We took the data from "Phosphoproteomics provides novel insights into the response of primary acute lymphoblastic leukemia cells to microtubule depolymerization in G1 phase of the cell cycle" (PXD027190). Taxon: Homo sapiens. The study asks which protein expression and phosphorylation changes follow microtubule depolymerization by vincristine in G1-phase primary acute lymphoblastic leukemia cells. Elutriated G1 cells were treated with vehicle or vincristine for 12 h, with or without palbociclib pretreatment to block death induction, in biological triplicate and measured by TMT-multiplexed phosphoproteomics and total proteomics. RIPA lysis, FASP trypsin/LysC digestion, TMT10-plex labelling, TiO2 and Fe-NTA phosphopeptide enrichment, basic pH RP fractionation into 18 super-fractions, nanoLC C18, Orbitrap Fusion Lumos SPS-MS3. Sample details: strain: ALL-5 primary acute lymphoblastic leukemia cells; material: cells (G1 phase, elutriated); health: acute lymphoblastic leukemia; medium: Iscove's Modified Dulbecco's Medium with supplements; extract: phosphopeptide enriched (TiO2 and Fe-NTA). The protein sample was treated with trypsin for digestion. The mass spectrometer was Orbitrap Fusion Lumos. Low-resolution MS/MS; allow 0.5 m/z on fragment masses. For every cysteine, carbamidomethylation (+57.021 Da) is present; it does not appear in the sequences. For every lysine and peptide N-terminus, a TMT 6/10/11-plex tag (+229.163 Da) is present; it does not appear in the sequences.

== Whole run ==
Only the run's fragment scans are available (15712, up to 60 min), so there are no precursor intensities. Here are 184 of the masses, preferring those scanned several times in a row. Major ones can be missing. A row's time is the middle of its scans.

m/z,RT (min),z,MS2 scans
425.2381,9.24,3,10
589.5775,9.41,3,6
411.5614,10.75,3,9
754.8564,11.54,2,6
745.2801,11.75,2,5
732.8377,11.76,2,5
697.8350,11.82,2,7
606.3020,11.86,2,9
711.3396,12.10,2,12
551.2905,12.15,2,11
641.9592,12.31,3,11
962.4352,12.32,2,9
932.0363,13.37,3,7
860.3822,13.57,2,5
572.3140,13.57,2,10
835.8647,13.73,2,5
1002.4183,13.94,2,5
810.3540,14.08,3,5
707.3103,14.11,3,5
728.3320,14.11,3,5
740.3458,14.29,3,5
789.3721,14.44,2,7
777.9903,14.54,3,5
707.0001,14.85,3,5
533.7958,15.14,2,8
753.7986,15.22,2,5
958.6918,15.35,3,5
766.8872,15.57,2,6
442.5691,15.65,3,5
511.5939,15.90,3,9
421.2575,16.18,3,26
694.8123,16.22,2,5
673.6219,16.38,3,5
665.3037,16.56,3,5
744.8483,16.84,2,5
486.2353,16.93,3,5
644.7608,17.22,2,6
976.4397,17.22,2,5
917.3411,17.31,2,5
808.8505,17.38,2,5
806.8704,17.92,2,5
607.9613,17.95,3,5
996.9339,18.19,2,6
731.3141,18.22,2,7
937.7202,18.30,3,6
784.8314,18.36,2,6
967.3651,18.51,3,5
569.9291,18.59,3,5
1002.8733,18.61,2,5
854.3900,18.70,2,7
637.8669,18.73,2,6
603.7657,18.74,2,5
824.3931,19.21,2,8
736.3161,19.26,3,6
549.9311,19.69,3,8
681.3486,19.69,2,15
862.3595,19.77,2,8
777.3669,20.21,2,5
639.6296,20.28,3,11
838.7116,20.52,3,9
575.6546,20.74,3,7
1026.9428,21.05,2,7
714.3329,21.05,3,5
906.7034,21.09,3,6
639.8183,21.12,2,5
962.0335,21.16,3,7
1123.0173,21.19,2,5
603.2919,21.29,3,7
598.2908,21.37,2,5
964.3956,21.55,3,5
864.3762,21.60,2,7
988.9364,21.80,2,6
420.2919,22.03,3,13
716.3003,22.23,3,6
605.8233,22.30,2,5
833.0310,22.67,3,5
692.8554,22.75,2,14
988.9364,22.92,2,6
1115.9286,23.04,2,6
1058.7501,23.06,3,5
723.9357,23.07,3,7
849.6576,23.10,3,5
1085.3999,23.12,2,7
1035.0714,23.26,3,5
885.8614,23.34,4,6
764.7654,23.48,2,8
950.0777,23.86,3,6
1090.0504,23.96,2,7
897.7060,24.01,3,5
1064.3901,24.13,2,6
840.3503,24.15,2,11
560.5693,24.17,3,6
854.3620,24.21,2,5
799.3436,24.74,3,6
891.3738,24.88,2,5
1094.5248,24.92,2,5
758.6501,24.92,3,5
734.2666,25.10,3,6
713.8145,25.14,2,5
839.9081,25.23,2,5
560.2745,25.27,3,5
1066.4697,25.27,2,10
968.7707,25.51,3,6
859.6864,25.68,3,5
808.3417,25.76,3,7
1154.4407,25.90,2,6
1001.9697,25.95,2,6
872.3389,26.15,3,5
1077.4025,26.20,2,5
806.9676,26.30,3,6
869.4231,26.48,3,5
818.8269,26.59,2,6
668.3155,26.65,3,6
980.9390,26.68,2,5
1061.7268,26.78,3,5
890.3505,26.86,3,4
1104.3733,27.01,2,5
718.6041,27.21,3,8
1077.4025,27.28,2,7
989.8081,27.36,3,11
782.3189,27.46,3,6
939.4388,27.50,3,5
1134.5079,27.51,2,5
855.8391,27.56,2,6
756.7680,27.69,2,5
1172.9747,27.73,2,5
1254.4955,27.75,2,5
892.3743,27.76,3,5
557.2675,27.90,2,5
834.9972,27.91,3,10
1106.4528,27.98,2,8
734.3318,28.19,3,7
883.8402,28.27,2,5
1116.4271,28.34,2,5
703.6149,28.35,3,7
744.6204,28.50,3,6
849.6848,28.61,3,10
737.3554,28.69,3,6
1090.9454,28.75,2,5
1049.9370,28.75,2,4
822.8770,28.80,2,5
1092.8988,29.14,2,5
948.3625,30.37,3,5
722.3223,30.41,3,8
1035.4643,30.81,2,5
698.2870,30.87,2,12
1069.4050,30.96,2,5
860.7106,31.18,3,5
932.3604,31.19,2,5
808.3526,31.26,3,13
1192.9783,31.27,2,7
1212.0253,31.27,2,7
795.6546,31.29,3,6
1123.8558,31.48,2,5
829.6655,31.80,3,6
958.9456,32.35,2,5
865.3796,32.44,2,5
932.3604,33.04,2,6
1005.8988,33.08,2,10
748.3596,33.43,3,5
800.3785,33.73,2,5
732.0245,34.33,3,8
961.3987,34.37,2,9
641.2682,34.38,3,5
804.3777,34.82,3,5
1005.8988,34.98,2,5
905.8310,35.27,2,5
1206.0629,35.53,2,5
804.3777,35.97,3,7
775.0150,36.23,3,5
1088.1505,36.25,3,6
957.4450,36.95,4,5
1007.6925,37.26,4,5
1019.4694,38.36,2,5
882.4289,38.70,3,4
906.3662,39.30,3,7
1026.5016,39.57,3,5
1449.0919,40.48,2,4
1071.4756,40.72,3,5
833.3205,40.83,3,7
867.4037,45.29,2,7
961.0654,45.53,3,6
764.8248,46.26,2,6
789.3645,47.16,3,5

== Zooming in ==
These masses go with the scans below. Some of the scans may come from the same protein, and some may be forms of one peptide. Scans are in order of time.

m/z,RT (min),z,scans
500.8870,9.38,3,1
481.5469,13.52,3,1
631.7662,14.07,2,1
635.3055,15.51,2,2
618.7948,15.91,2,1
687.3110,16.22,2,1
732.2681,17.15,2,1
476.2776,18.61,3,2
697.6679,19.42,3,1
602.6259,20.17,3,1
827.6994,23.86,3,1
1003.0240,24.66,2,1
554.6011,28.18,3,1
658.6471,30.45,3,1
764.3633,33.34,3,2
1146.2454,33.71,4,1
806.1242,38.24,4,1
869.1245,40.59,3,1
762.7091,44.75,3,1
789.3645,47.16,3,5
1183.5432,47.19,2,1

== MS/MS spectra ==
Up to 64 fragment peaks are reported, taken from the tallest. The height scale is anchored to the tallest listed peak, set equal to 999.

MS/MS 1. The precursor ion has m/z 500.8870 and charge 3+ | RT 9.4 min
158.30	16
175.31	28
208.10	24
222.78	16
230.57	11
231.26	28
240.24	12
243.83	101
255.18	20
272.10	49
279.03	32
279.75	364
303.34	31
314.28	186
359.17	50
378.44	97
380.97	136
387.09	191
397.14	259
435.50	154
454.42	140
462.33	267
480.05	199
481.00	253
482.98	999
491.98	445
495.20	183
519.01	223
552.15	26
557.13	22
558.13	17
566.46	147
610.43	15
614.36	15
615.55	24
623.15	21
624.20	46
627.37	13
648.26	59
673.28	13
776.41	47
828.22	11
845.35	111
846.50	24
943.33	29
First choice: RGDS[+79.9663]QECSPR
How sure: 99%
From: Chromatin assembly factor 1 subunit A (CHAF1A, Q13111)
Annotation:
272.10 → y2+
279.75 → b3++
314.28 → b4-H3PO4++
359.17 → y3+
378.44 → b5-H3PO4++
481.00 → y8-H3PO4++
491.98 → b6++
495.20 → prec-H2O+++
566.46 → b8-H3PO4++
627.37 → b4-H3PO4+
648.26 → y5+
776.41 → y6+
845.35 → y7-H3PO4+
846.50 → y7-H3PO4+ isotope
943.33 → y7+

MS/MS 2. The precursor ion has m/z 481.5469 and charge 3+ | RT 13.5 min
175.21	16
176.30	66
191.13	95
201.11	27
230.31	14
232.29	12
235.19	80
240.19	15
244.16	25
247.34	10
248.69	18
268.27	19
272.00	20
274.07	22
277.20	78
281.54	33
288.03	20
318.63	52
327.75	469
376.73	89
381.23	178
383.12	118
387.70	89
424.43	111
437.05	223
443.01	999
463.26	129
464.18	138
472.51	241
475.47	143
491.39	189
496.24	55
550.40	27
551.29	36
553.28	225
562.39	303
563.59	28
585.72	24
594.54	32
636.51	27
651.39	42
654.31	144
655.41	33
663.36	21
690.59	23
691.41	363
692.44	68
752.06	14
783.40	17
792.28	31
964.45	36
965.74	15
First choice: GGFAETGDHS[+79.9663]R
How sure: 99%
From: G patch domain-containing protein 2 (GPATCH2, Q9NW75)
Annotation:
191.13 → y3-H3PO4++
244.16 → y2-H3PO4+
277.20 → y5-H3PO4++
327.75 → y6-H3PO4++
376.73 → y6++
381.23 → y3-H3PO4+
387.70 → b6-H2O++
463.26 → a3+
491.39 → b3+
496.24 → y4-H3PO4+
550.40 → y9++
551.29 → b9++
553.28 → y5-H3PO4+
562.39 → b4+
563.59 → b4+ isotope
585.72 → b10-H3PO4++
651.39 → y5+
654.31 → y6-H3PO4+
655.41 → y6-H3PO4+ isotope
691.41 → b5+
692.44 → b5+ isotope
783.40 → y7-H3PO4+
964.45 → b8+

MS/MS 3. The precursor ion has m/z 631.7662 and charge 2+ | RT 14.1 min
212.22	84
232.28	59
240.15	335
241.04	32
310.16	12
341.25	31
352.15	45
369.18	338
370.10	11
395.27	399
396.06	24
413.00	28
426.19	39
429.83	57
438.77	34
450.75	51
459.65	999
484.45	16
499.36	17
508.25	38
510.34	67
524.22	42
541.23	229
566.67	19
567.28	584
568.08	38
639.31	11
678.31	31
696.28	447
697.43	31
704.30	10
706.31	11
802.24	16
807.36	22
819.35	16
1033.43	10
First choice: S[+79.9663]GNEDEFR
How sure: 90%
From: Pancreatic alpha-amylase (AMY2A, P04746) (or a close relative)
Annotation:
369.18 → a1+
426.19 → a2+
678.31 → y5-NH3+

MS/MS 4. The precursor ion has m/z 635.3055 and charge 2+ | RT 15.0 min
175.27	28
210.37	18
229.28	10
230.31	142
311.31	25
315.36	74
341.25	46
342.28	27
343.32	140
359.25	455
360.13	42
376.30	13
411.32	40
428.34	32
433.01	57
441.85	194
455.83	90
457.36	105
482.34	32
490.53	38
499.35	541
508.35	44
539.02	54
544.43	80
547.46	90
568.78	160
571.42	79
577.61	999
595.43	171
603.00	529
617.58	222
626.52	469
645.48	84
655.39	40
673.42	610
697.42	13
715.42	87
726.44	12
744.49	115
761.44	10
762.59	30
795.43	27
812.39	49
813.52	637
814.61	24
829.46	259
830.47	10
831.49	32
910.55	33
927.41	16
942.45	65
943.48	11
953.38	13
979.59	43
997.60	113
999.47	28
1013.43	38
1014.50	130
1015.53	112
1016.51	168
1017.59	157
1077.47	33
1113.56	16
First choice: LNSEAS[+79.9663]PSR
How sure: 95%
From: Chromatin assembly factor 1 subunit A (CHAF1A, Q13111)
Annotation:
175.27 → y1+
315.36 → a1+
341.25 → y3-H2O+
343.32 → b1+
359.25 → y3+
360.13 → y3+ isotope
428.34 → y4-H3PO4+
457.36 → b2+
499.35 → y5-H3PO4+
508.35 → y4-H2O+
544.43 → b3+
626.52 → prec-H2O++
645.48 → a4+
655.39 → b4-H2O+
673.42 → b4+
715.42 → y7-H3PO4+
726.44 → b5-H2O+
744.49 → b5+
795.43 → y7-H2O+
813.52 → b6-H3PO4+ or y7+
829.46 → y8-H3PO4+
830.47 → y8-H3PO4+ isotope
910.55 → b7-H3PO4+
997.60 → b8-H3PO4+
1077.47 → b8-H2O+

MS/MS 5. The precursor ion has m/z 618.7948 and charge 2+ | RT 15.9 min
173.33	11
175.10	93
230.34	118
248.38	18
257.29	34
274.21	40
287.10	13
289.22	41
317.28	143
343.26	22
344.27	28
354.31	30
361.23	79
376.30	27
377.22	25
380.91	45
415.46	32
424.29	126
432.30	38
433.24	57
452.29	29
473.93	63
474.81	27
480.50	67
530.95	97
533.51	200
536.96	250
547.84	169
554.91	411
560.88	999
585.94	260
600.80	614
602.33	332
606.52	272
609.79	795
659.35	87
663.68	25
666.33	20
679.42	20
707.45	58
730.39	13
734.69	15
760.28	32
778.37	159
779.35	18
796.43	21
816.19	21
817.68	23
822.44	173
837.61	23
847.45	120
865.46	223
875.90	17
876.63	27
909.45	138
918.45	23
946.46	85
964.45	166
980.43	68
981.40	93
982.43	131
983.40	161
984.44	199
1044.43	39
First choice: SYGS[+79.9663]TASVR
How sure: 95%
From: LysM and putative peptidoglycan-binding domain-containing protein 2 (LYSMD2, Q8IV50)
Annotation:
175.10 → y1+
257.29 → y2-NH3+
274.21 → y2+
289.22 → a1+
317.28 → b1+
343.26 → y3-H2O+
344.27 → y3-NH3+
361.23 → y3+
432.30 → y4+
452.29 → a2+
533.51 → y5+
602.33 → y6-H3PO4+
606.52 → b4-H3PO4+
609.79 → prec-H2O++
659.35 → y7-H3PO4+
707.45 → b5-H3PO4+
778.37 → b6-H3PO4+
779.35 → b6-H3PO4+ isotope
822.44 → y8-H3PO4+
865.46 → b7-H3PO4+
964.45 → b8-H3PO4+
1044.43 → b8-H2O+

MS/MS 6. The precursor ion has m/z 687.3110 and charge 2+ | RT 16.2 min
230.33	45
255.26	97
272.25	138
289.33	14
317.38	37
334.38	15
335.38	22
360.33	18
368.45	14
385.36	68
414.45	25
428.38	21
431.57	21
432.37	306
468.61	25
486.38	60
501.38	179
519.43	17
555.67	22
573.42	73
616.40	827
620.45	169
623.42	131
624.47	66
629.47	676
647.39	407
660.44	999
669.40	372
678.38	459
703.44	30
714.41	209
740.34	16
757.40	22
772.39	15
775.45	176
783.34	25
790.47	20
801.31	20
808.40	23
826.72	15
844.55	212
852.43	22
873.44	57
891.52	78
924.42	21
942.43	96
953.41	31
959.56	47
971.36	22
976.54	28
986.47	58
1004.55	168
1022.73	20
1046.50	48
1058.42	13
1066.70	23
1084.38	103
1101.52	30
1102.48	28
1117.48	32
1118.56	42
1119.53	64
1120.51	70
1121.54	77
First choice: SDS[+79.9663]DSSTLPR
How sure: 99%
From: Protein WWC3 (WWC3, Q9ULE0)
Annotation:
255.26 → y2-NH3+
272.25 → y2+
289.33 → a1+
317.38 → b1+
385.36 → y3+
432.37 → b2+
486.38 → y4+
501.38 → b3-H3PO4+
573.42 → y5+
616.40 → b4-H3PO4+
660.44 → y6+
678.38 → prec-H2O++
703.44 → b5-H3PO4+
714.41 → b4+
757.40 → y7-H2O+
775.45 → y7+
783.34 → b5-H2O+
790.47 → b6-H3PO4+
801.31 → b5+
844.55 → y8-H3PO4+
891.52 → b7-H3PO4+
924.42 → y8-H2O+
942.43 → y8+
959.56 → y9-H3PO4+
971.36 → b7-H2O+
1004.55 → b8-H3PO4+
1084.38 → b8-H2O+
1101.52 → b9-H3PO4+
1102.48 → b8+

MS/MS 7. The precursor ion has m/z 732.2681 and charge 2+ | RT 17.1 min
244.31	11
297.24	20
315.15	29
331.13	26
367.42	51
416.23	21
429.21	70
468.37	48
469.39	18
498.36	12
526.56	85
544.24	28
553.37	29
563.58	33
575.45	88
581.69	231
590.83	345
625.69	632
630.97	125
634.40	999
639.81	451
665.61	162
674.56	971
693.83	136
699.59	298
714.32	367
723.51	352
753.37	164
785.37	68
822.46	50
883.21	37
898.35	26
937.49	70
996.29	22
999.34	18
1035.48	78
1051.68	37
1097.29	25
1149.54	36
First choice: HTLGDS[+79.9663]DNES[+79.9663]
How sure: 99%
From: Ferritin heavy chain (FTH1, P02794)
Annotation:
315.15 → y2+
331.13 → y3-H3PO4+
367.42 → b1+
429.21 → y3+
468.37 → b2+
526.56 → b8-H3PO4++
544.24 → y4+
553.37 → a3+
575.45 → b8++
590.83 → b9-H3PO4++
630.97 → b9-H2O++
639.81 → b9++
723.51 → prec-H2O++
753.37 → b5+
785.37 → y7-H3PO4+
822.46 → b6-H3PO4+
883.21 → y7+
898.35 → y8-H3PO4+
937.49 → b7-H3PO4+
996.29 → y8+
999.34 → y9-H3PO4+
1035.48 → b7+
1051.68 → b8-H3PO4+
1097.29 → y9+
1149.54 → b8+

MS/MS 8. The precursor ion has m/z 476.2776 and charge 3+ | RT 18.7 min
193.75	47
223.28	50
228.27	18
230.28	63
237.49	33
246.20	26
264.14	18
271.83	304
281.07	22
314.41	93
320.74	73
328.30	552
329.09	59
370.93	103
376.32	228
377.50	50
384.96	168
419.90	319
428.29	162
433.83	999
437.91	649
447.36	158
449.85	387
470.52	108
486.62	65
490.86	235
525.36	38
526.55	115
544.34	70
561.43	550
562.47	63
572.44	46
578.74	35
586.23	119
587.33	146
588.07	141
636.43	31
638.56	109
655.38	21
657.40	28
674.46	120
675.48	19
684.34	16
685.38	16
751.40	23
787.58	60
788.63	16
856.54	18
First choice: RSS[+79.9663]LLNAK
How sure: 50%
Competing matches: RS[+79.9663]SLLNAK 45%
From: Rap guanine nucleotide exchange factor 6 (RAPGEF6, Q8TEU7) (or a close relative)
Annotation, assuming the first:
193.75 → b1++
237.49 → b2++
271.83 → b3-H3PO4++
320.74 → b3++
328.30 → b4-H3PO4++
376.32 → y1+
384.96 → b5-H3PO4++
433.83 → b5++
447.36 → y2+
470.52 → prec-H2O+++
490.86 → b6++
526.55 → b7++
544.34 → y3-NH3+
561.43 → y3+
562.47 → y3+ isotope
655.38 → b4-H3PO4+
674.46 → y4+
675.48 → y4+ isotope
787.58 → y5+
788.63 → y5+ isotope
856.54 → y6-H3PO4+

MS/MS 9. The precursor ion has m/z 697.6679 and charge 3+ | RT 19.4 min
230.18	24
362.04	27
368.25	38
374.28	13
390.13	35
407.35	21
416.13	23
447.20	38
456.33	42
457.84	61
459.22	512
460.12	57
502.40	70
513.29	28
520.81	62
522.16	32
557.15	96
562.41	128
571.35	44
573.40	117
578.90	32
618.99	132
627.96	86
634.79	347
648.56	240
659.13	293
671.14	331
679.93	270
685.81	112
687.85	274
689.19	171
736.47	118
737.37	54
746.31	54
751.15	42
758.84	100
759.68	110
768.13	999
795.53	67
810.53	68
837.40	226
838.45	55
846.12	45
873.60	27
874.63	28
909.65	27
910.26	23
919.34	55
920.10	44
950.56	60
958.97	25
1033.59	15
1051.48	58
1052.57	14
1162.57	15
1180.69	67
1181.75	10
First choice: CS[+79.9663]PTRETLTYAQAQR
How sure: 99%
From: Bromodomain and PHD finger-containing protein 3 (BRPF3, Q9ULD4)
Annotation:
374.28 → y3+
390.13 → b1+
407.35 → b5-H3PO4++
456.33 → b5++
459.22 → b2-H3PO4+
460.12 → b2-H3PO4+ isotope
502.40 → y4+
520.81 → b6++
557.15 → b2+
571.35 → b7++
573.40 → y5+
578.90 → b8-H3PO4++
618.99 → b8-H2O++
627.96 → b8++
736.47 → y6+
746.31 → b11-H3PO4++
759.68 → y13-NH3++ or b10++
768.13 → y13++
795.53 → b11++
810.53 → b12-H3PO4++
837.40 → y7+
838.45 → y7+ isotope
846.12 → b13-H3PO4++
910.26 → b14-H3PO4++
950.56 → y8+
958.97 → b14++
1051.48 → y9+
1052.57 → y9+ isotope
1180.69 → y10+
1181.75 → y10+ isotope

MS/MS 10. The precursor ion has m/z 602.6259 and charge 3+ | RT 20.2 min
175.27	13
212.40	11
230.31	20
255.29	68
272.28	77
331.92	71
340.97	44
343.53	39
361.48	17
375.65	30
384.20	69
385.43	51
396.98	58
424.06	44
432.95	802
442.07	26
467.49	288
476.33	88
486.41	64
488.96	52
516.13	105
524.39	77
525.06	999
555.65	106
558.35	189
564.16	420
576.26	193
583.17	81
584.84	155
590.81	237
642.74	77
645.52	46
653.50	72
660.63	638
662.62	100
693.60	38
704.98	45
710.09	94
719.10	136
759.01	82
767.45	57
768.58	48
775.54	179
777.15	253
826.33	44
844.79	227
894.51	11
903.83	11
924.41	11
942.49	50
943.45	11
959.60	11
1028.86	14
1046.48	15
Against scan 6, the neutral mass is about 432.25 Da heavier. The peaks in common include that scan's y2+, y4+, y6+, y7+ and y8+.
First choice: LYRSDS[+79.9663]DSSTLPR
How sure: 90%
Competing matches: LYRSDSDSS[+79.9663]TLPR 5%
From: Protein WWC3 (WWC3, Q9ULE0)
Annotation, assuming the first:
175.27 → y1+
255.29 → y2-NH3+
272.28 → y2+
331.92 → b3++
343.53 → b1+
375.65 → b4++
432.95 → b5++
467.49 → b6-H3PO4++
486.41 → y4+
488.96 → y12+++
525.06 → b7-H3PO4++
564.16 → y10-H2O++
645.52 → b3-NH3+
660.63 → y6+
662.62 → b3+ or b10-H3PO4++
719.10 → b11-H3PO4++
759.01 → b11-H2O++
767.45 → b12-H3PO4++
775.54 → y7+
942.49 → y8+
943.45 → y8+ isotope
959.60 → y9-H3PO4+
1046.48 → y10-H3PO4+

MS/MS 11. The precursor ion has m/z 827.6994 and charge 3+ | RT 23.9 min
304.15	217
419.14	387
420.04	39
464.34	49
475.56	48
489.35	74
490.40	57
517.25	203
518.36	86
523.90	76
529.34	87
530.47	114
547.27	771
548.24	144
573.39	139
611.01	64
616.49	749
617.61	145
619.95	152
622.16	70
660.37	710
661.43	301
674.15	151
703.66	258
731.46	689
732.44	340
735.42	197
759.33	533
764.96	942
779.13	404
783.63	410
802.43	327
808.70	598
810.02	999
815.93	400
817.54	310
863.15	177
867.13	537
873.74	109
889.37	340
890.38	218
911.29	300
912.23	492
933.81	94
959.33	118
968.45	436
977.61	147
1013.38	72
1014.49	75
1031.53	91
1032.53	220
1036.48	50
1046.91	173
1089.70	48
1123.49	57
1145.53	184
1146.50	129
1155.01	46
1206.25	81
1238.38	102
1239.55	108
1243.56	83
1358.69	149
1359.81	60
First choice: SSIVSNCS[+79.9663]VDSM[+15.9949]SAALQDER
How sure: 80%
Competing matches: SSIVSNCSVDS[+79.9663]M[+15.9949]SAALQDER 15%
From: Rap guanine nucleotide exchange factor 6 (RAPGEF6, Q8TEU7)
Annotation, assuming the first:
304.15 → y2+
419.14 → y3+
420.04 → y3+ isotope
517.25 → b3+
518.36 → b3+ isotope
523.90 → b8-H3PO4++
529.34 → y4-H2O+
547.27 → y4+
548.24 → y4+ isotope
611.01 → y11-H2O++
616.49 → b4+
617.61 → b4+ isotope
619.95 → y11++
660.37 → y5+
661.43 → y5+ isotope
703.66 → b5+ or y13-H3PO4++
731.46 → y6+
732.44 → y6+ isotope
802.43 → y7+
817.54 → b6+
867.13 → b14-H2O++
889.37 → y8+
890.38 → y8+ isotope
911.29 → b15++
933.81 → y16++ or y17-H3PO4++
977.61 → b7+
1036.48 → y9+
1089.70 → b18++
1123.49 → y10+
1238.38 → y11+
1243.56 → b9+
1358.69 → b10+
1359.81 → b10+ isotope

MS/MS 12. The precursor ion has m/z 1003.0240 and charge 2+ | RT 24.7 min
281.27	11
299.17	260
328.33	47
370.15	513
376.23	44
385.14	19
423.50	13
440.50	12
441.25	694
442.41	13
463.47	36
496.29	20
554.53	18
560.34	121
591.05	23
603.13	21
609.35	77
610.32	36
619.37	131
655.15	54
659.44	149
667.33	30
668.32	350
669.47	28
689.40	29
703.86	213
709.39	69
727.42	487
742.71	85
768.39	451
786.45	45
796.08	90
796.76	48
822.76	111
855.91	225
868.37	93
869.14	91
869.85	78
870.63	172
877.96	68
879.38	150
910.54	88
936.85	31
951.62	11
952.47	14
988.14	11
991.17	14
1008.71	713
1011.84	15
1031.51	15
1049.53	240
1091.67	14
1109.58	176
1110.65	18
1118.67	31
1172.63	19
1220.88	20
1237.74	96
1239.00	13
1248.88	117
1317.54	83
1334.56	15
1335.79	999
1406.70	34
First choice: KT[+79.9663]STPS[+79.9663]PQPSK
How sure: 60%
Competing matches: KTST[+79.9663]PS[+79.9663]PQPSK 20%; KTS[+79.9663]TPS[+79.9663]PQPSK 10%
From: Structural maintenance of chromosomes protein 5 (SMC5, Q8IY18)
Annotation, assuming the first:
376.23 → y1+
463.47 → y2+
560.34 → y3+
619.37 → y9++
659.44 → b7++
768.39 → b2+
951.62 → y7-H3PO4+
1049.53 → y7+
1237.74 → y9+
1317.54 → b7+

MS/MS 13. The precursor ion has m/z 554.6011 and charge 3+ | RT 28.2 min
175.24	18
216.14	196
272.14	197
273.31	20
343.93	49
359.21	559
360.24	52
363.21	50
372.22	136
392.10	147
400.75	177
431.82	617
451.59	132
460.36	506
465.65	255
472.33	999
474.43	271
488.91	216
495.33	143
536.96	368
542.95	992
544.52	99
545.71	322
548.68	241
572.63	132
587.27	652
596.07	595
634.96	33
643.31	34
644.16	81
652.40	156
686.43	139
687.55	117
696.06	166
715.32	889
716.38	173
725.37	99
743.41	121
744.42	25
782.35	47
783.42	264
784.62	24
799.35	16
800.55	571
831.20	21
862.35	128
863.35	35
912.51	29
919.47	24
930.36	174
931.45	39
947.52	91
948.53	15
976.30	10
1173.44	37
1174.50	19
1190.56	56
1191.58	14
First choice: NLDNGGFY[+79.9663]ISPR
How sure: 99%
From: Tyrosine-protein kinase Lck (LCK, P06239)
Annotation:
272.14 → y2+
359.21 → y3+
360.24 → y3+ isotope
372.22 → b5++
400.75 → b6++
431.82 → y6++
460.36 → y7++
472.33 → y4+
474.43 → b7++
488.91 → y8++
536.96 → y9-H2O++
545.71 → y9++
548.68 → prec-H2O+++
596.07 → b8++
643.31 → b9-H2O++
652.40 → b9++
686.43 → b4+
696.06 → b10++
715.32 → y5+
716.38 → y5+ isotope
725.37 → b5-H2O+
743.41 → b5+
782.35 → b6-H2O+
783.42 → b6-NH3+
800.55 → b6+
862.35 → y6+
863.35 → y6+ isotope
919.47 → y7+
947.52 → b7+
948.53 → b7+ isotope
1173.44 → b8-NH3+
1174.50 → b8-NH3+ isotope
1190.56 → b8+
1191.58 → b8+ isotope

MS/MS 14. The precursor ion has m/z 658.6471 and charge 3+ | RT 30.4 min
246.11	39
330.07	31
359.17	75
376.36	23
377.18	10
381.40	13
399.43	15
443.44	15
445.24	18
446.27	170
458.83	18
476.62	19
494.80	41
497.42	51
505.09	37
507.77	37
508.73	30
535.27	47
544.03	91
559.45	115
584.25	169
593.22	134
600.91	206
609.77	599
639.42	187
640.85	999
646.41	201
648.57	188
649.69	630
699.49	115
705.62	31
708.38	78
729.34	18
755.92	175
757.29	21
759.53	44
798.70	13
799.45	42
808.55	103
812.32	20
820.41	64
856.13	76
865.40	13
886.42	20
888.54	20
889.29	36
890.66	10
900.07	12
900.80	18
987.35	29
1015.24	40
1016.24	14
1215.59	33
First choice: SGS[+79.9663]ESEEAELSLSLAR
How sure: 40%
Competing matches: S[+79.9663]GSESEEAELSLSLAR 30%; SGSES[+79.9663]EEAELSLSLAR 25%
From: LysM and putative peptidoglycan-binding domain-containing protein 2 (LYSMD2, Q8IV50)
Annotation, assuming the first:
246.11 → y2+
359.17 → y3+
446.27 → y4+
494.80 → b8-H3PO4++
544.03 → b8++
559.45 → y5+ or b9-H3PO4++
609.77 → y11++
646.41 → y6+
699.49 → b11-H2O++
755.92 → b12-H2O++
757.29 → b5+
799.45 → b13-H2O++
808.55 → b13++
820.41 → y15-H2O++
856.13 → b14-H2O++
886.42 → b6+
888.54 → y8+
987.35 → a7+
1015.24 → b7+
1016.24 → b7+ isotope
1215.59 → b9+

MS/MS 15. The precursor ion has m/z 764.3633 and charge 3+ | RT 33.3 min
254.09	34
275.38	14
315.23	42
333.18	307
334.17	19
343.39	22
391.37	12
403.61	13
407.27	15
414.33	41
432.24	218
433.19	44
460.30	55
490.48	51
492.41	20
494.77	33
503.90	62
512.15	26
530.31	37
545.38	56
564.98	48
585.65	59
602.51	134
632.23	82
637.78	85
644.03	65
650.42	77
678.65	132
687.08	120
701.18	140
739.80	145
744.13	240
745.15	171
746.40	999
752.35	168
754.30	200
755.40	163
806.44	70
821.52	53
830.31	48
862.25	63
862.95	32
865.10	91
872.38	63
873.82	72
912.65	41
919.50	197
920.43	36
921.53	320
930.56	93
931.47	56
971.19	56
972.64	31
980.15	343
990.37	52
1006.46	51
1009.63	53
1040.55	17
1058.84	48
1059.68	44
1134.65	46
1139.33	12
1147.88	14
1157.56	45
First choice: LFSDGGLSQS[+79.9663]QDDSIVGTR
How sure: 98%
From: Rap guanine nucleotide exchange factor 6 (RAPGEF6, Q8TEU7)
Annotation:
333.18 → y3+
343.39 → b1+
414.33 → y4-H2O+
432.24 → y4+
433.19 → y4+ isotope
530.31 → y10-H3PO4++
545.38 → y5+
602.51 → b10-H3PO4++
632.23 → y6+
637.78 → y12-H3PO4++
687.08 → y12++
806.44 → b6+
830.31 → b13++
865.10 → b14-H2O++
873.82 → b14++
919.50 → b7+
920.43 → b7+ isotope
921.53 → b15-H2O++
930.56 → b15++
980.15 → b16++
990.37 → y9+
1006.46 → b8+
1134.65 → b9+
1157.56 → y10+

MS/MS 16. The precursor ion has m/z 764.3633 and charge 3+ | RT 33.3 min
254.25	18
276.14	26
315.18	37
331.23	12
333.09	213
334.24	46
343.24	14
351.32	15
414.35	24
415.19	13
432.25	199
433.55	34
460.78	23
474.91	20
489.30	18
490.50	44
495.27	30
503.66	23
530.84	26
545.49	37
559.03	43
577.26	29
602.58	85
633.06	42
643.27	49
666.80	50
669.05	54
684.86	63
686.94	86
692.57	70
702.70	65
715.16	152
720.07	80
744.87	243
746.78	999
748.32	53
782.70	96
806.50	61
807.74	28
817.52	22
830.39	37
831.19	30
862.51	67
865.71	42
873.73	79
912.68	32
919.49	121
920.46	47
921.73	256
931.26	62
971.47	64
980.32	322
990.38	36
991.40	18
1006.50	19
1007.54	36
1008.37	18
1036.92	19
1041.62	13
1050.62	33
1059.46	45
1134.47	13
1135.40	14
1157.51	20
The same precursor as scan 15 and at about the same time. Recurring here: scan 15's b7+, b13++, b16++, y3+, y4+, y5+, y10+ and y12++.
First choice: LFSDGGLSQS[+79.9663]QDDSIVGTR
How sure: 98%
From: Rap guanine nucleotide exchange factor 6 (RAPGEF6, Q8TEU7)
Annotation:
276.14 → y2+
333.09 → y3+
343.24 → b1+
414.35 → y4-H2O+
432.25 → y4+
490.50 → b2+
545.49 → y5+
602.58 → b10-H3PO4++
643.27 → y11++
686.94 → y12++
715.16 → b11++
806.50 → b6+
830.39 → b13++
862.51 → y8+
919.49 → b7+
920.46 → b7+ isotope
921.73 → b15-H2O++
980.32 → b16++
1157.51 → y10+

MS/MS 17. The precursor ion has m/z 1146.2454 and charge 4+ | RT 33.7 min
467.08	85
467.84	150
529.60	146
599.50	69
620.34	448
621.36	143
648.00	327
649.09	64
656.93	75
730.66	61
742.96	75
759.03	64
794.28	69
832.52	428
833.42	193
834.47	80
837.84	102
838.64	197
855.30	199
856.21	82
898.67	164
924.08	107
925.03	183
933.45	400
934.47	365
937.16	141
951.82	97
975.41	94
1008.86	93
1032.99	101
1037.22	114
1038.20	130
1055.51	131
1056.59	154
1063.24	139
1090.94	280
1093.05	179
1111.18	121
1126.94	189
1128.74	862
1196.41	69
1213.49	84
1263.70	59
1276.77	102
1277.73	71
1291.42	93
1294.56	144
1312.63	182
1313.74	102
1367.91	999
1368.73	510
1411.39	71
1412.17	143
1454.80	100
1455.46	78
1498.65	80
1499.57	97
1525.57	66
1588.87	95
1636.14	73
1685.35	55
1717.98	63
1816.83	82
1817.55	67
First choice: S[+79.9663]NSSGLSIGTVFQSSSPGGGGGGGGGEEEDSQQESETPDPSGGFR
How sure: 90%
Annotation:
620.34 → y6+
621.36 → y6+ isotope
656.93 → b11++
832.52 → y8+
833.42 → y8+ isotope
855.30 → b6+
856.21 → b6+ isotope
933.45 → y9+
1055.51 → b8+
1090.94 → y20++
1213.49 → b10+
1294.56 → b27++ or b11-H2O+
1312.63 → b11+
1313.74 → b11+ isotope
1367.91 → y29++
1411.39 → y30++
1454.80 → y31++
1588.87 → b32++
1636.14 → y34++
1685.35 → y35++

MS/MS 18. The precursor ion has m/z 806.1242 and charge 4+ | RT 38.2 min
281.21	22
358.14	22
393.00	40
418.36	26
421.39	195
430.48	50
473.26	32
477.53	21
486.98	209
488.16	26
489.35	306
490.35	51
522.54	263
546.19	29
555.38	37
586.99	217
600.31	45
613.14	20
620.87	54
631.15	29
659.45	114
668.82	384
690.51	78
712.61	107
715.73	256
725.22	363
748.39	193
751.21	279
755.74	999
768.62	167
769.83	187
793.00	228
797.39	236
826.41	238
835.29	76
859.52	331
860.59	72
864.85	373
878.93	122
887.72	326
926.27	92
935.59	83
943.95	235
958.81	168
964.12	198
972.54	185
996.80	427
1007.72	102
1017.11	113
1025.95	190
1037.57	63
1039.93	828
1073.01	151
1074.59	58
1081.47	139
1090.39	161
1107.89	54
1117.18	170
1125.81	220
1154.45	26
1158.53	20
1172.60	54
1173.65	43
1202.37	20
First choice: MGAPESGLAEYLFDKHTLGDS[+79.9663]DNES
How sure: 60%
Competing matches: MGAPESGLAEYLFDKHTLGDSDNES[+79.9663] 30%
From: Ferritin heavy chain (FTH1, P02794)
Annotation, assuming the first:
418.36 → b2+
486.98 → b8++
489.35 → b3+
490.35 → b3+ isotope
522.54 → b9++
613.14 → y5-H2O+
631.15 → y5+
725.22 → b12++
769.83 → b17+++
826.41 → b19+++
859.52 → b7+
860.59 → b7+ isotope
864.85 → b20+++
887.72 → y13++
943.95 → y14++
958.81 → b22+++
964.12 → b23-H3PO4+++
972.54 → b8+
996.80 → b23+++
1025.95 → y15++ or b15-H2O++
1039.93 → b24+++
1090.39 → y16++
1125.81 → y17++
1154.45 → y10+
1172.60 → b10+
1173.65 → b10+ isotope

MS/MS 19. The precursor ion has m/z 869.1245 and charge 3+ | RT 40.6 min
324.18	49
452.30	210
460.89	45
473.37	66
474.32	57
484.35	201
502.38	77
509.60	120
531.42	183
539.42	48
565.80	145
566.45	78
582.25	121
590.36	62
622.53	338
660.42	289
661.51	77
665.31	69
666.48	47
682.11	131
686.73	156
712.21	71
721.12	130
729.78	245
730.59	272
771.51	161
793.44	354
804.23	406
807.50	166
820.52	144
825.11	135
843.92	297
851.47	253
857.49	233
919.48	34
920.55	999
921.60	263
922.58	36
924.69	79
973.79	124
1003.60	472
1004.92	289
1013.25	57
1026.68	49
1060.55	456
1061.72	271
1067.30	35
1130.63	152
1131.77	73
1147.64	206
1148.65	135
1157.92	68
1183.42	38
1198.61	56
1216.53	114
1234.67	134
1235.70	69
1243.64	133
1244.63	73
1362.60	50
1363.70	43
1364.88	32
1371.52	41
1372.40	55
First choice: NS[+79.9663]APQLPLLQSSGPFVEGSIVR
How sure: 99%
From: Structural maintenance of chromosomes protein 5 (SMC5, Q8IY18)
Annotation:
484.35 → b3-H3PO4+
502.38 → y9++
531.42 → y5+
582.25 → b3+
622.53 → b9++
660.42 → y6+
661.51 → y6+ isotope
682.11 → y13++
721.12 → b11-H2O++
807.50 → b5+
843.92 → y16++
919.48 → b7-H3PO4+
920.55 → b6+
921.60 → b6+ isotope
924.69 → b16-H3PO4++
973.79 → b16++
1003.60 → y9+
1060.55 → y10+
1061.72 → y10+ isotope
1130.63 → b8+
1147.64 → y11+
1148.65 → y11+ isotope
1234.67 → y12+
1235.70 → y12+ isotope
1243.64 → b9+
1244.63 → b9+ isotope
1362.60 → y13+
1363.70 → y13+ isotope

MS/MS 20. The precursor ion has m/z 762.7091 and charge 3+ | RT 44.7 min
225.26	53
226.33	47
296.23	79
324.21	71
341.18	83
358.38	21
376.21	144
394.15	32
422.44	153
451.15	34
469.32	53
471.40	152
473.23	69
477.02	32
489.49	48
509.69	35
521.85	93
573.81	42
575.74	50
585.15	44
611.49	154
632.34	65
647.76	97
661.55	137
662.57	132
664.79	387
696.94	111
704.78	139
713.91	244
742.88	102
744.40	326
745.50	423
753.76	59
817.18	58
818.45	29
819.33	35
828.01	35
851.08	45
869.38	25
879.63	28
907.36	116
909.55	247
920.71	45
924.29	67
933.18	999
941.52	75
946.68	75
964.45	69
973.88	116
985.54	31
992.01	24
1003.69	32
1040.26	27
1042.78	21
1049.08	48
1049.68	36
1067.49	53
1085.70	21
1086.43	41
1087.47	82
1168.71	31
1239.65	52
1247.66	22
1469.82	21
First choice: SVLEDFFTATEGQYQPQP
How sure: 90%
From: Tyrosine-protein kinase Lck (LCK, P06239)
Annotation:
324.21 → y3-NH3+
341.18 → y3+
451.15 → y4-H2O+
469.32 → y4+
611.49 → b9-H2O++
632.34 → y5+
745.50 → a5+
828.01 → b13++
909.55 → b14++
964.45 → b15-H2O++
973.88 → b15++
1049.68 → b7-H2O+
1067.49 → b7+
1168.71 → b8+
1239.65 → b9+
1469.82 → b11+

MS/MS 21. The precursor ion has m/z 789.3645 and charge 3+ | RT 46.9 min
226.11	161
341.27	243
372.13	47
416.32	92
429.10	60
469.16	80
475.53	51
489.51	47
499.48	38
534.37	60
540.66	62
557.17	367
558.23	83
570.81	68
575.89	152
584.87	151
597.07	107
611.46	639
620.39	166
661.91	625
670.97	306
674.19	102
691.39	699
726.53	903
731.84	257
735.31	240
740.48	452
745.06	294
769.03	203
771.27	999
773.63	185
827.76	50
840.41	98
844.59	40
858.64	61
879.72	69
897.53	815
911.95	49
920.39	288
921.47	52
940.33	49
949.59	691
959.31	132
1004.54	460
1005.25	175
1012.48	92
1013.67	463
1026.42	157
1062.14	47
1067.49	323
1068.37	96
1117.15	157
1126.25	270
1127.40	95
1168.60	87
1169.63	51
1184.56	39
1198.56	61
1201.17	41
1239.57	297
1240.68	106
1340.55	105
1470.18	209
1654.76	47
Against scan 20, this peptide measures about 79.97 Da heavier. Shared peaks include that scan's b7+, b8+, b9+, y3+ and y4+. Moved by the same mass, divided by the ion's charge: scan 20's b14++ to 949.59, b15++ to 1013.67.
First choice: SVLEDFFTATEGQY[+79.9663]QPQP
How sure: 99%
From: Tyrosine-protein kinase Lck (LCK, P06239)
Annotation:
226.11 → y2-H2O+
341.27 → y3+
416.32 → b2+
469.16 → y4+
534.37 → b7++
584.87 → b8++
611.46 → b9-H2O++
620.39 → b9++
661.91 → b10-H2O++
670.97 → b10++
726.53 → b11-H2O++
735.31 → b11++
773.63 → b5+
840.41 → y6+
897.53 → y7+
920.39 → b6+
921.47 → b6+ isotope
949.59 → b14++
1004.54 → b15-H2O++
1013.67 → b15++
1026.42 → y8+
1062.14 → b16++
1067.49 → b7+
1068.37 → b7+ isotope
1117.15 → b17-H2O++
1126.25 → b17++
1168.60 → b8+
1169.63 → b8+ isotope
1198.56 → y10+
1239.57 → b9+
1240.68 → b9+ isotope
1340.55 → b10+
1654.76 → b13+

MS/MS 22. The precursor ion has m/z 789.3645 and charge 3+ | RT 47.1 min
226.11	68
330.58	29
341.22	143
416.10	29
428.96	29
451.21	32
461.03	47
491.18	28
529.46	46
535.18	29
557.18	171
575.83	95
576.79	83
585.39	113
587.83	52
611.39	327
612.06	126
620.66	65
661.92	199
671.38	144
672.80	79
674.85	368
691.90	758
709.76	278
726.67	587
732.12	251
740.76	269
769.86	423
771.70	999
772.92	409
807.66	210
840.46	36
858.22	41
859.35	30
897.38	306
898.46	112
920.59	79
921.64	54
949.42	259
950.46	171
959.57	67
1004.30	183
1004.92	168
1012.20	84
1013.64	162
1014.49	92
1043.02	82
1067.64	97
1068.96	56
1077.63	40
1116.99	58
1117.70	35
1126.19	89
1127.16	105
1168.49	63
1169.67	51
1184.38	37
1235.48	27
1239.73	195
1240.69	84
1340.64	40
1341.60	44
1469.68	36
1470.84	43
The same precursor as scan 21 and at about the same time. Recurring here: scan 21's b9++, b10+, b14++, b15++, b17++, y3+, y6+ and y7+.
First choice: SVLEDFFTATEGQY[+79.9663]QPQP
How sure: 70%
Competing matches: SVLEDFFTAT[+79.9663]EGQYQPQP 10%; SVLEDFFT[+79.9663]ATEGQYQPQP 10%
From: Tyrosine-protein kinase Lck (LCK, P06239)
Annotation, assuming the first:
226.11 → y2-H2O+
341.22 → y3+
451.21 → y4-H2O+
529.46 → b3+
611.39 → b9-H2O++
620.66 → b9++
661.92 → b10-H2O++
726.67 → b11-H2O++
840.46 → y6+
897.38 → y7+
898.46 → y7+ isotope
920.59 → b6+
921.64 → b6+ isotope
949.42 → b14++
1013.64 → b15++
1067.64 → b7+
1116.99 → b17-H2O++
1126.19 → b17++
1168.49 → b8+
1169.67 → b8+ isotope
1239.73 → b9+
1240.69 → b9+ isotope
1340.64 → b10+
1469.68 → b11+

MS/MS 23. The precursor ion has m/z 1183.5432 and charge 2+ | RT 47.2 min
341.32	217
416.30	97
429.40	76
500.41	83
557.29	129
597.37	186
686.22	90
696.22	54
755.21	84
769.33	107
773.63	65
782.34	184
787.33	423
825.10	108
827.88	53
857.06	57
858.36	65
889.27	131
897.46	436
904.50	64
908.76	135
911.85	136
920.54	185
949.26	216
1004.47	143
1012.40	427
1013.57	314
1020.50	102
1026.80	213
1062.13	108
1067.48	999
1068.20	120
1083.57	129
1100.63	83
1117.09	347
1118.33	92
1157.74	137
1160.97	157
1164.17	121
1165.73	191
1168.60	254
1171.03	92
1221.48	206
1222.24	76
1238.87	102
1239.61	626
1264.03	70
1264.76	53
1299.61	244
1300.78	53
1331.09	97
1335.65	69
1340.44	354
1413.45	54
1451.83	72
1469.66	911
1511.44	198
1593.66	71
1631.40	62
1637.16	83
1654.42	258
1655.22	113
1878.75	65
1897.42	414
Same neutral mass as scan 21, at another charge and at about the same time. Shared peaks include scan 21's b5+, b6+, b7+, b8+, b9+, b10+, y3+ and y7+.
First choice: SVLEDFFTATEGQY[+79.9663]QPQP
How sure: 99%
From: Tyrosine-protein kinase Lck (LCK, P06239)
Annotation:
341.32 → y3+
416.30 → b2+
755.21 → b5-H2O+
773.63 → b5+
897.46 → y7+
920.54 → b6+
1067.48 → b7+
1168.60 → b8+
1221.48 → b9-H2O+
1239.61 → b9+
1299.61 → y11+
1300.78 → y11+ isotope
1340.44 → b10+
1451.83 → b11-H2O+
1469.66 → b11+
1593.66 → y13+

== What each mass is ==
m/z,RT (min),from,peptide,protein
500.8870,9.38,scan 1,RGDS[+79.9663]QECSPR,CHAF1A
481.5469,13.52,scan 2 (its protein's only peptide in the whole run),GGFAETGDHS[+79.9663]R,GPATCH2 (rests on one peptide)
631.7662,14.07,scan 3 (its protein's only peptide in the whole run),S[+79.9663]GNEDEFR,AMY2A (or a close relative) (rests on one peptide)
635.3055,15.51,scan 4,LNSEAS[+79.9663]PSR,CHAF1A
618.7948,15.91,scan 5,SYGS[+79.9663]TASVR,LYSMD2
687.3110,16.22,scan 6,SDS[+79.9663]DSSTLPR,WWC3
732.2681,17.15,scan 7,HTLGDS[+79.9663]DNES[+79.9663],FTH1
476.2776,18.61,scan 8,RSS[+79.9663]LLNAK (site uncertain),RAPGEF6 (or a close relative)
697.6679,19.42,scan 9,CS[+79.9663]PTRETLTYAQAQR,BRPF3
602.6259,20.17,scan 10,LYRSDS[+79.9663]DSSTLPR (site uncertain),WWC3
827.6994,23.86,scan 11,SSIVSNCS[+79.9663]VDSM[+15.9949]SAALQDER (site uncertain),RAPGEF6
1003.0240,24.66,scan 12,KT[+79.9663]STPS[+79.9663]PQPSK (site uncertain),SMC5
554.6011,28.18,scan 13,NLDNGGFY[+79.9663]ISPR,LCK
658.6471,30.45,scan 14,SGS[+79.9663]ESEEAELSLSLAR (site uncertain),LYSMD2
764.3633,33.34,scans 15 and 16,LFSDGGLSQS[+79.9663]QDDSIVGTR,RAPGEF6
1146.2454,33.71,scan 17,S[+79.9663]NSSGLSIGTVFQSSSPGGGGGGGGGEEEDSQQESETPDPSGGFR,-
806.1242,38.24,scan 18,MGAPESGLAEYLFDKHTLGDS[+79.9663]DNES (site uncertain),FTH1
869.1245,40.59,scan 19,NS[+79.9663]APQLPLLQSSGPFVEGSIVR,SMC5
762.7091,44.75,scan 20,SVLEDFFTATEGQYQPQP,LCK
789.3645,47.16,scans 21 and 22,SVLEDFFTATEGQY[+79.9663]QPQP,LCK
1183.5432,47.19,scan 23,SVLEDFFTATEGQY[+79.9663]QPQP,LCK

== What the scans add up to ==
- Scans 1 and 4: 2 peptides of Chromatin assembly factor 1 subunit A (CHAF1A, Q13111). These scans cover residues 136-144 and 196-205 of its 956 residues.
- Scans 5 and 14: 2 peptides of LysM and putative peptidoglycan-binding domain-containing protein 2 (LYSMD2, Q8IV50). These scans cover residues 31-46 and 51-59 of its 215 residues.
- Scans 6 and 10: 2 peptides of Protein WWC3 (WWC3, Q9ULE0). These scans cover residues 1046-1058 of its 1216 residues.
- Scans 7 and 18: 2 peptides of Ferritin heavy chain (FTH1, P02794). These scans cover residues 159-183 of its 183 residues.
- Scans 8, 11, 15 and 16: 3 peptides of Rap guanine nucleotide exchange factor 6 (RAPGEF6, Q8TEU7). These scans cover residues 692-710, 1092-1099 and 1273-1292 of its 1601 residues. 1 of the peptides could also come from a close relative.
- Scans 12 and 19: 2 peptides of Structural maintenance of chromosomes protein 5 (SMC5, Q8IY18). These scans cover residues 7-17 and 34-55 of its 1101 residues.
- Scans 13, 20, 21, 22 and 23: 2 peptides of Tyrosine-protein kinase Lck (LCK, P06239). These scans cover residues 185-196 and 492-509 of its 509 residues.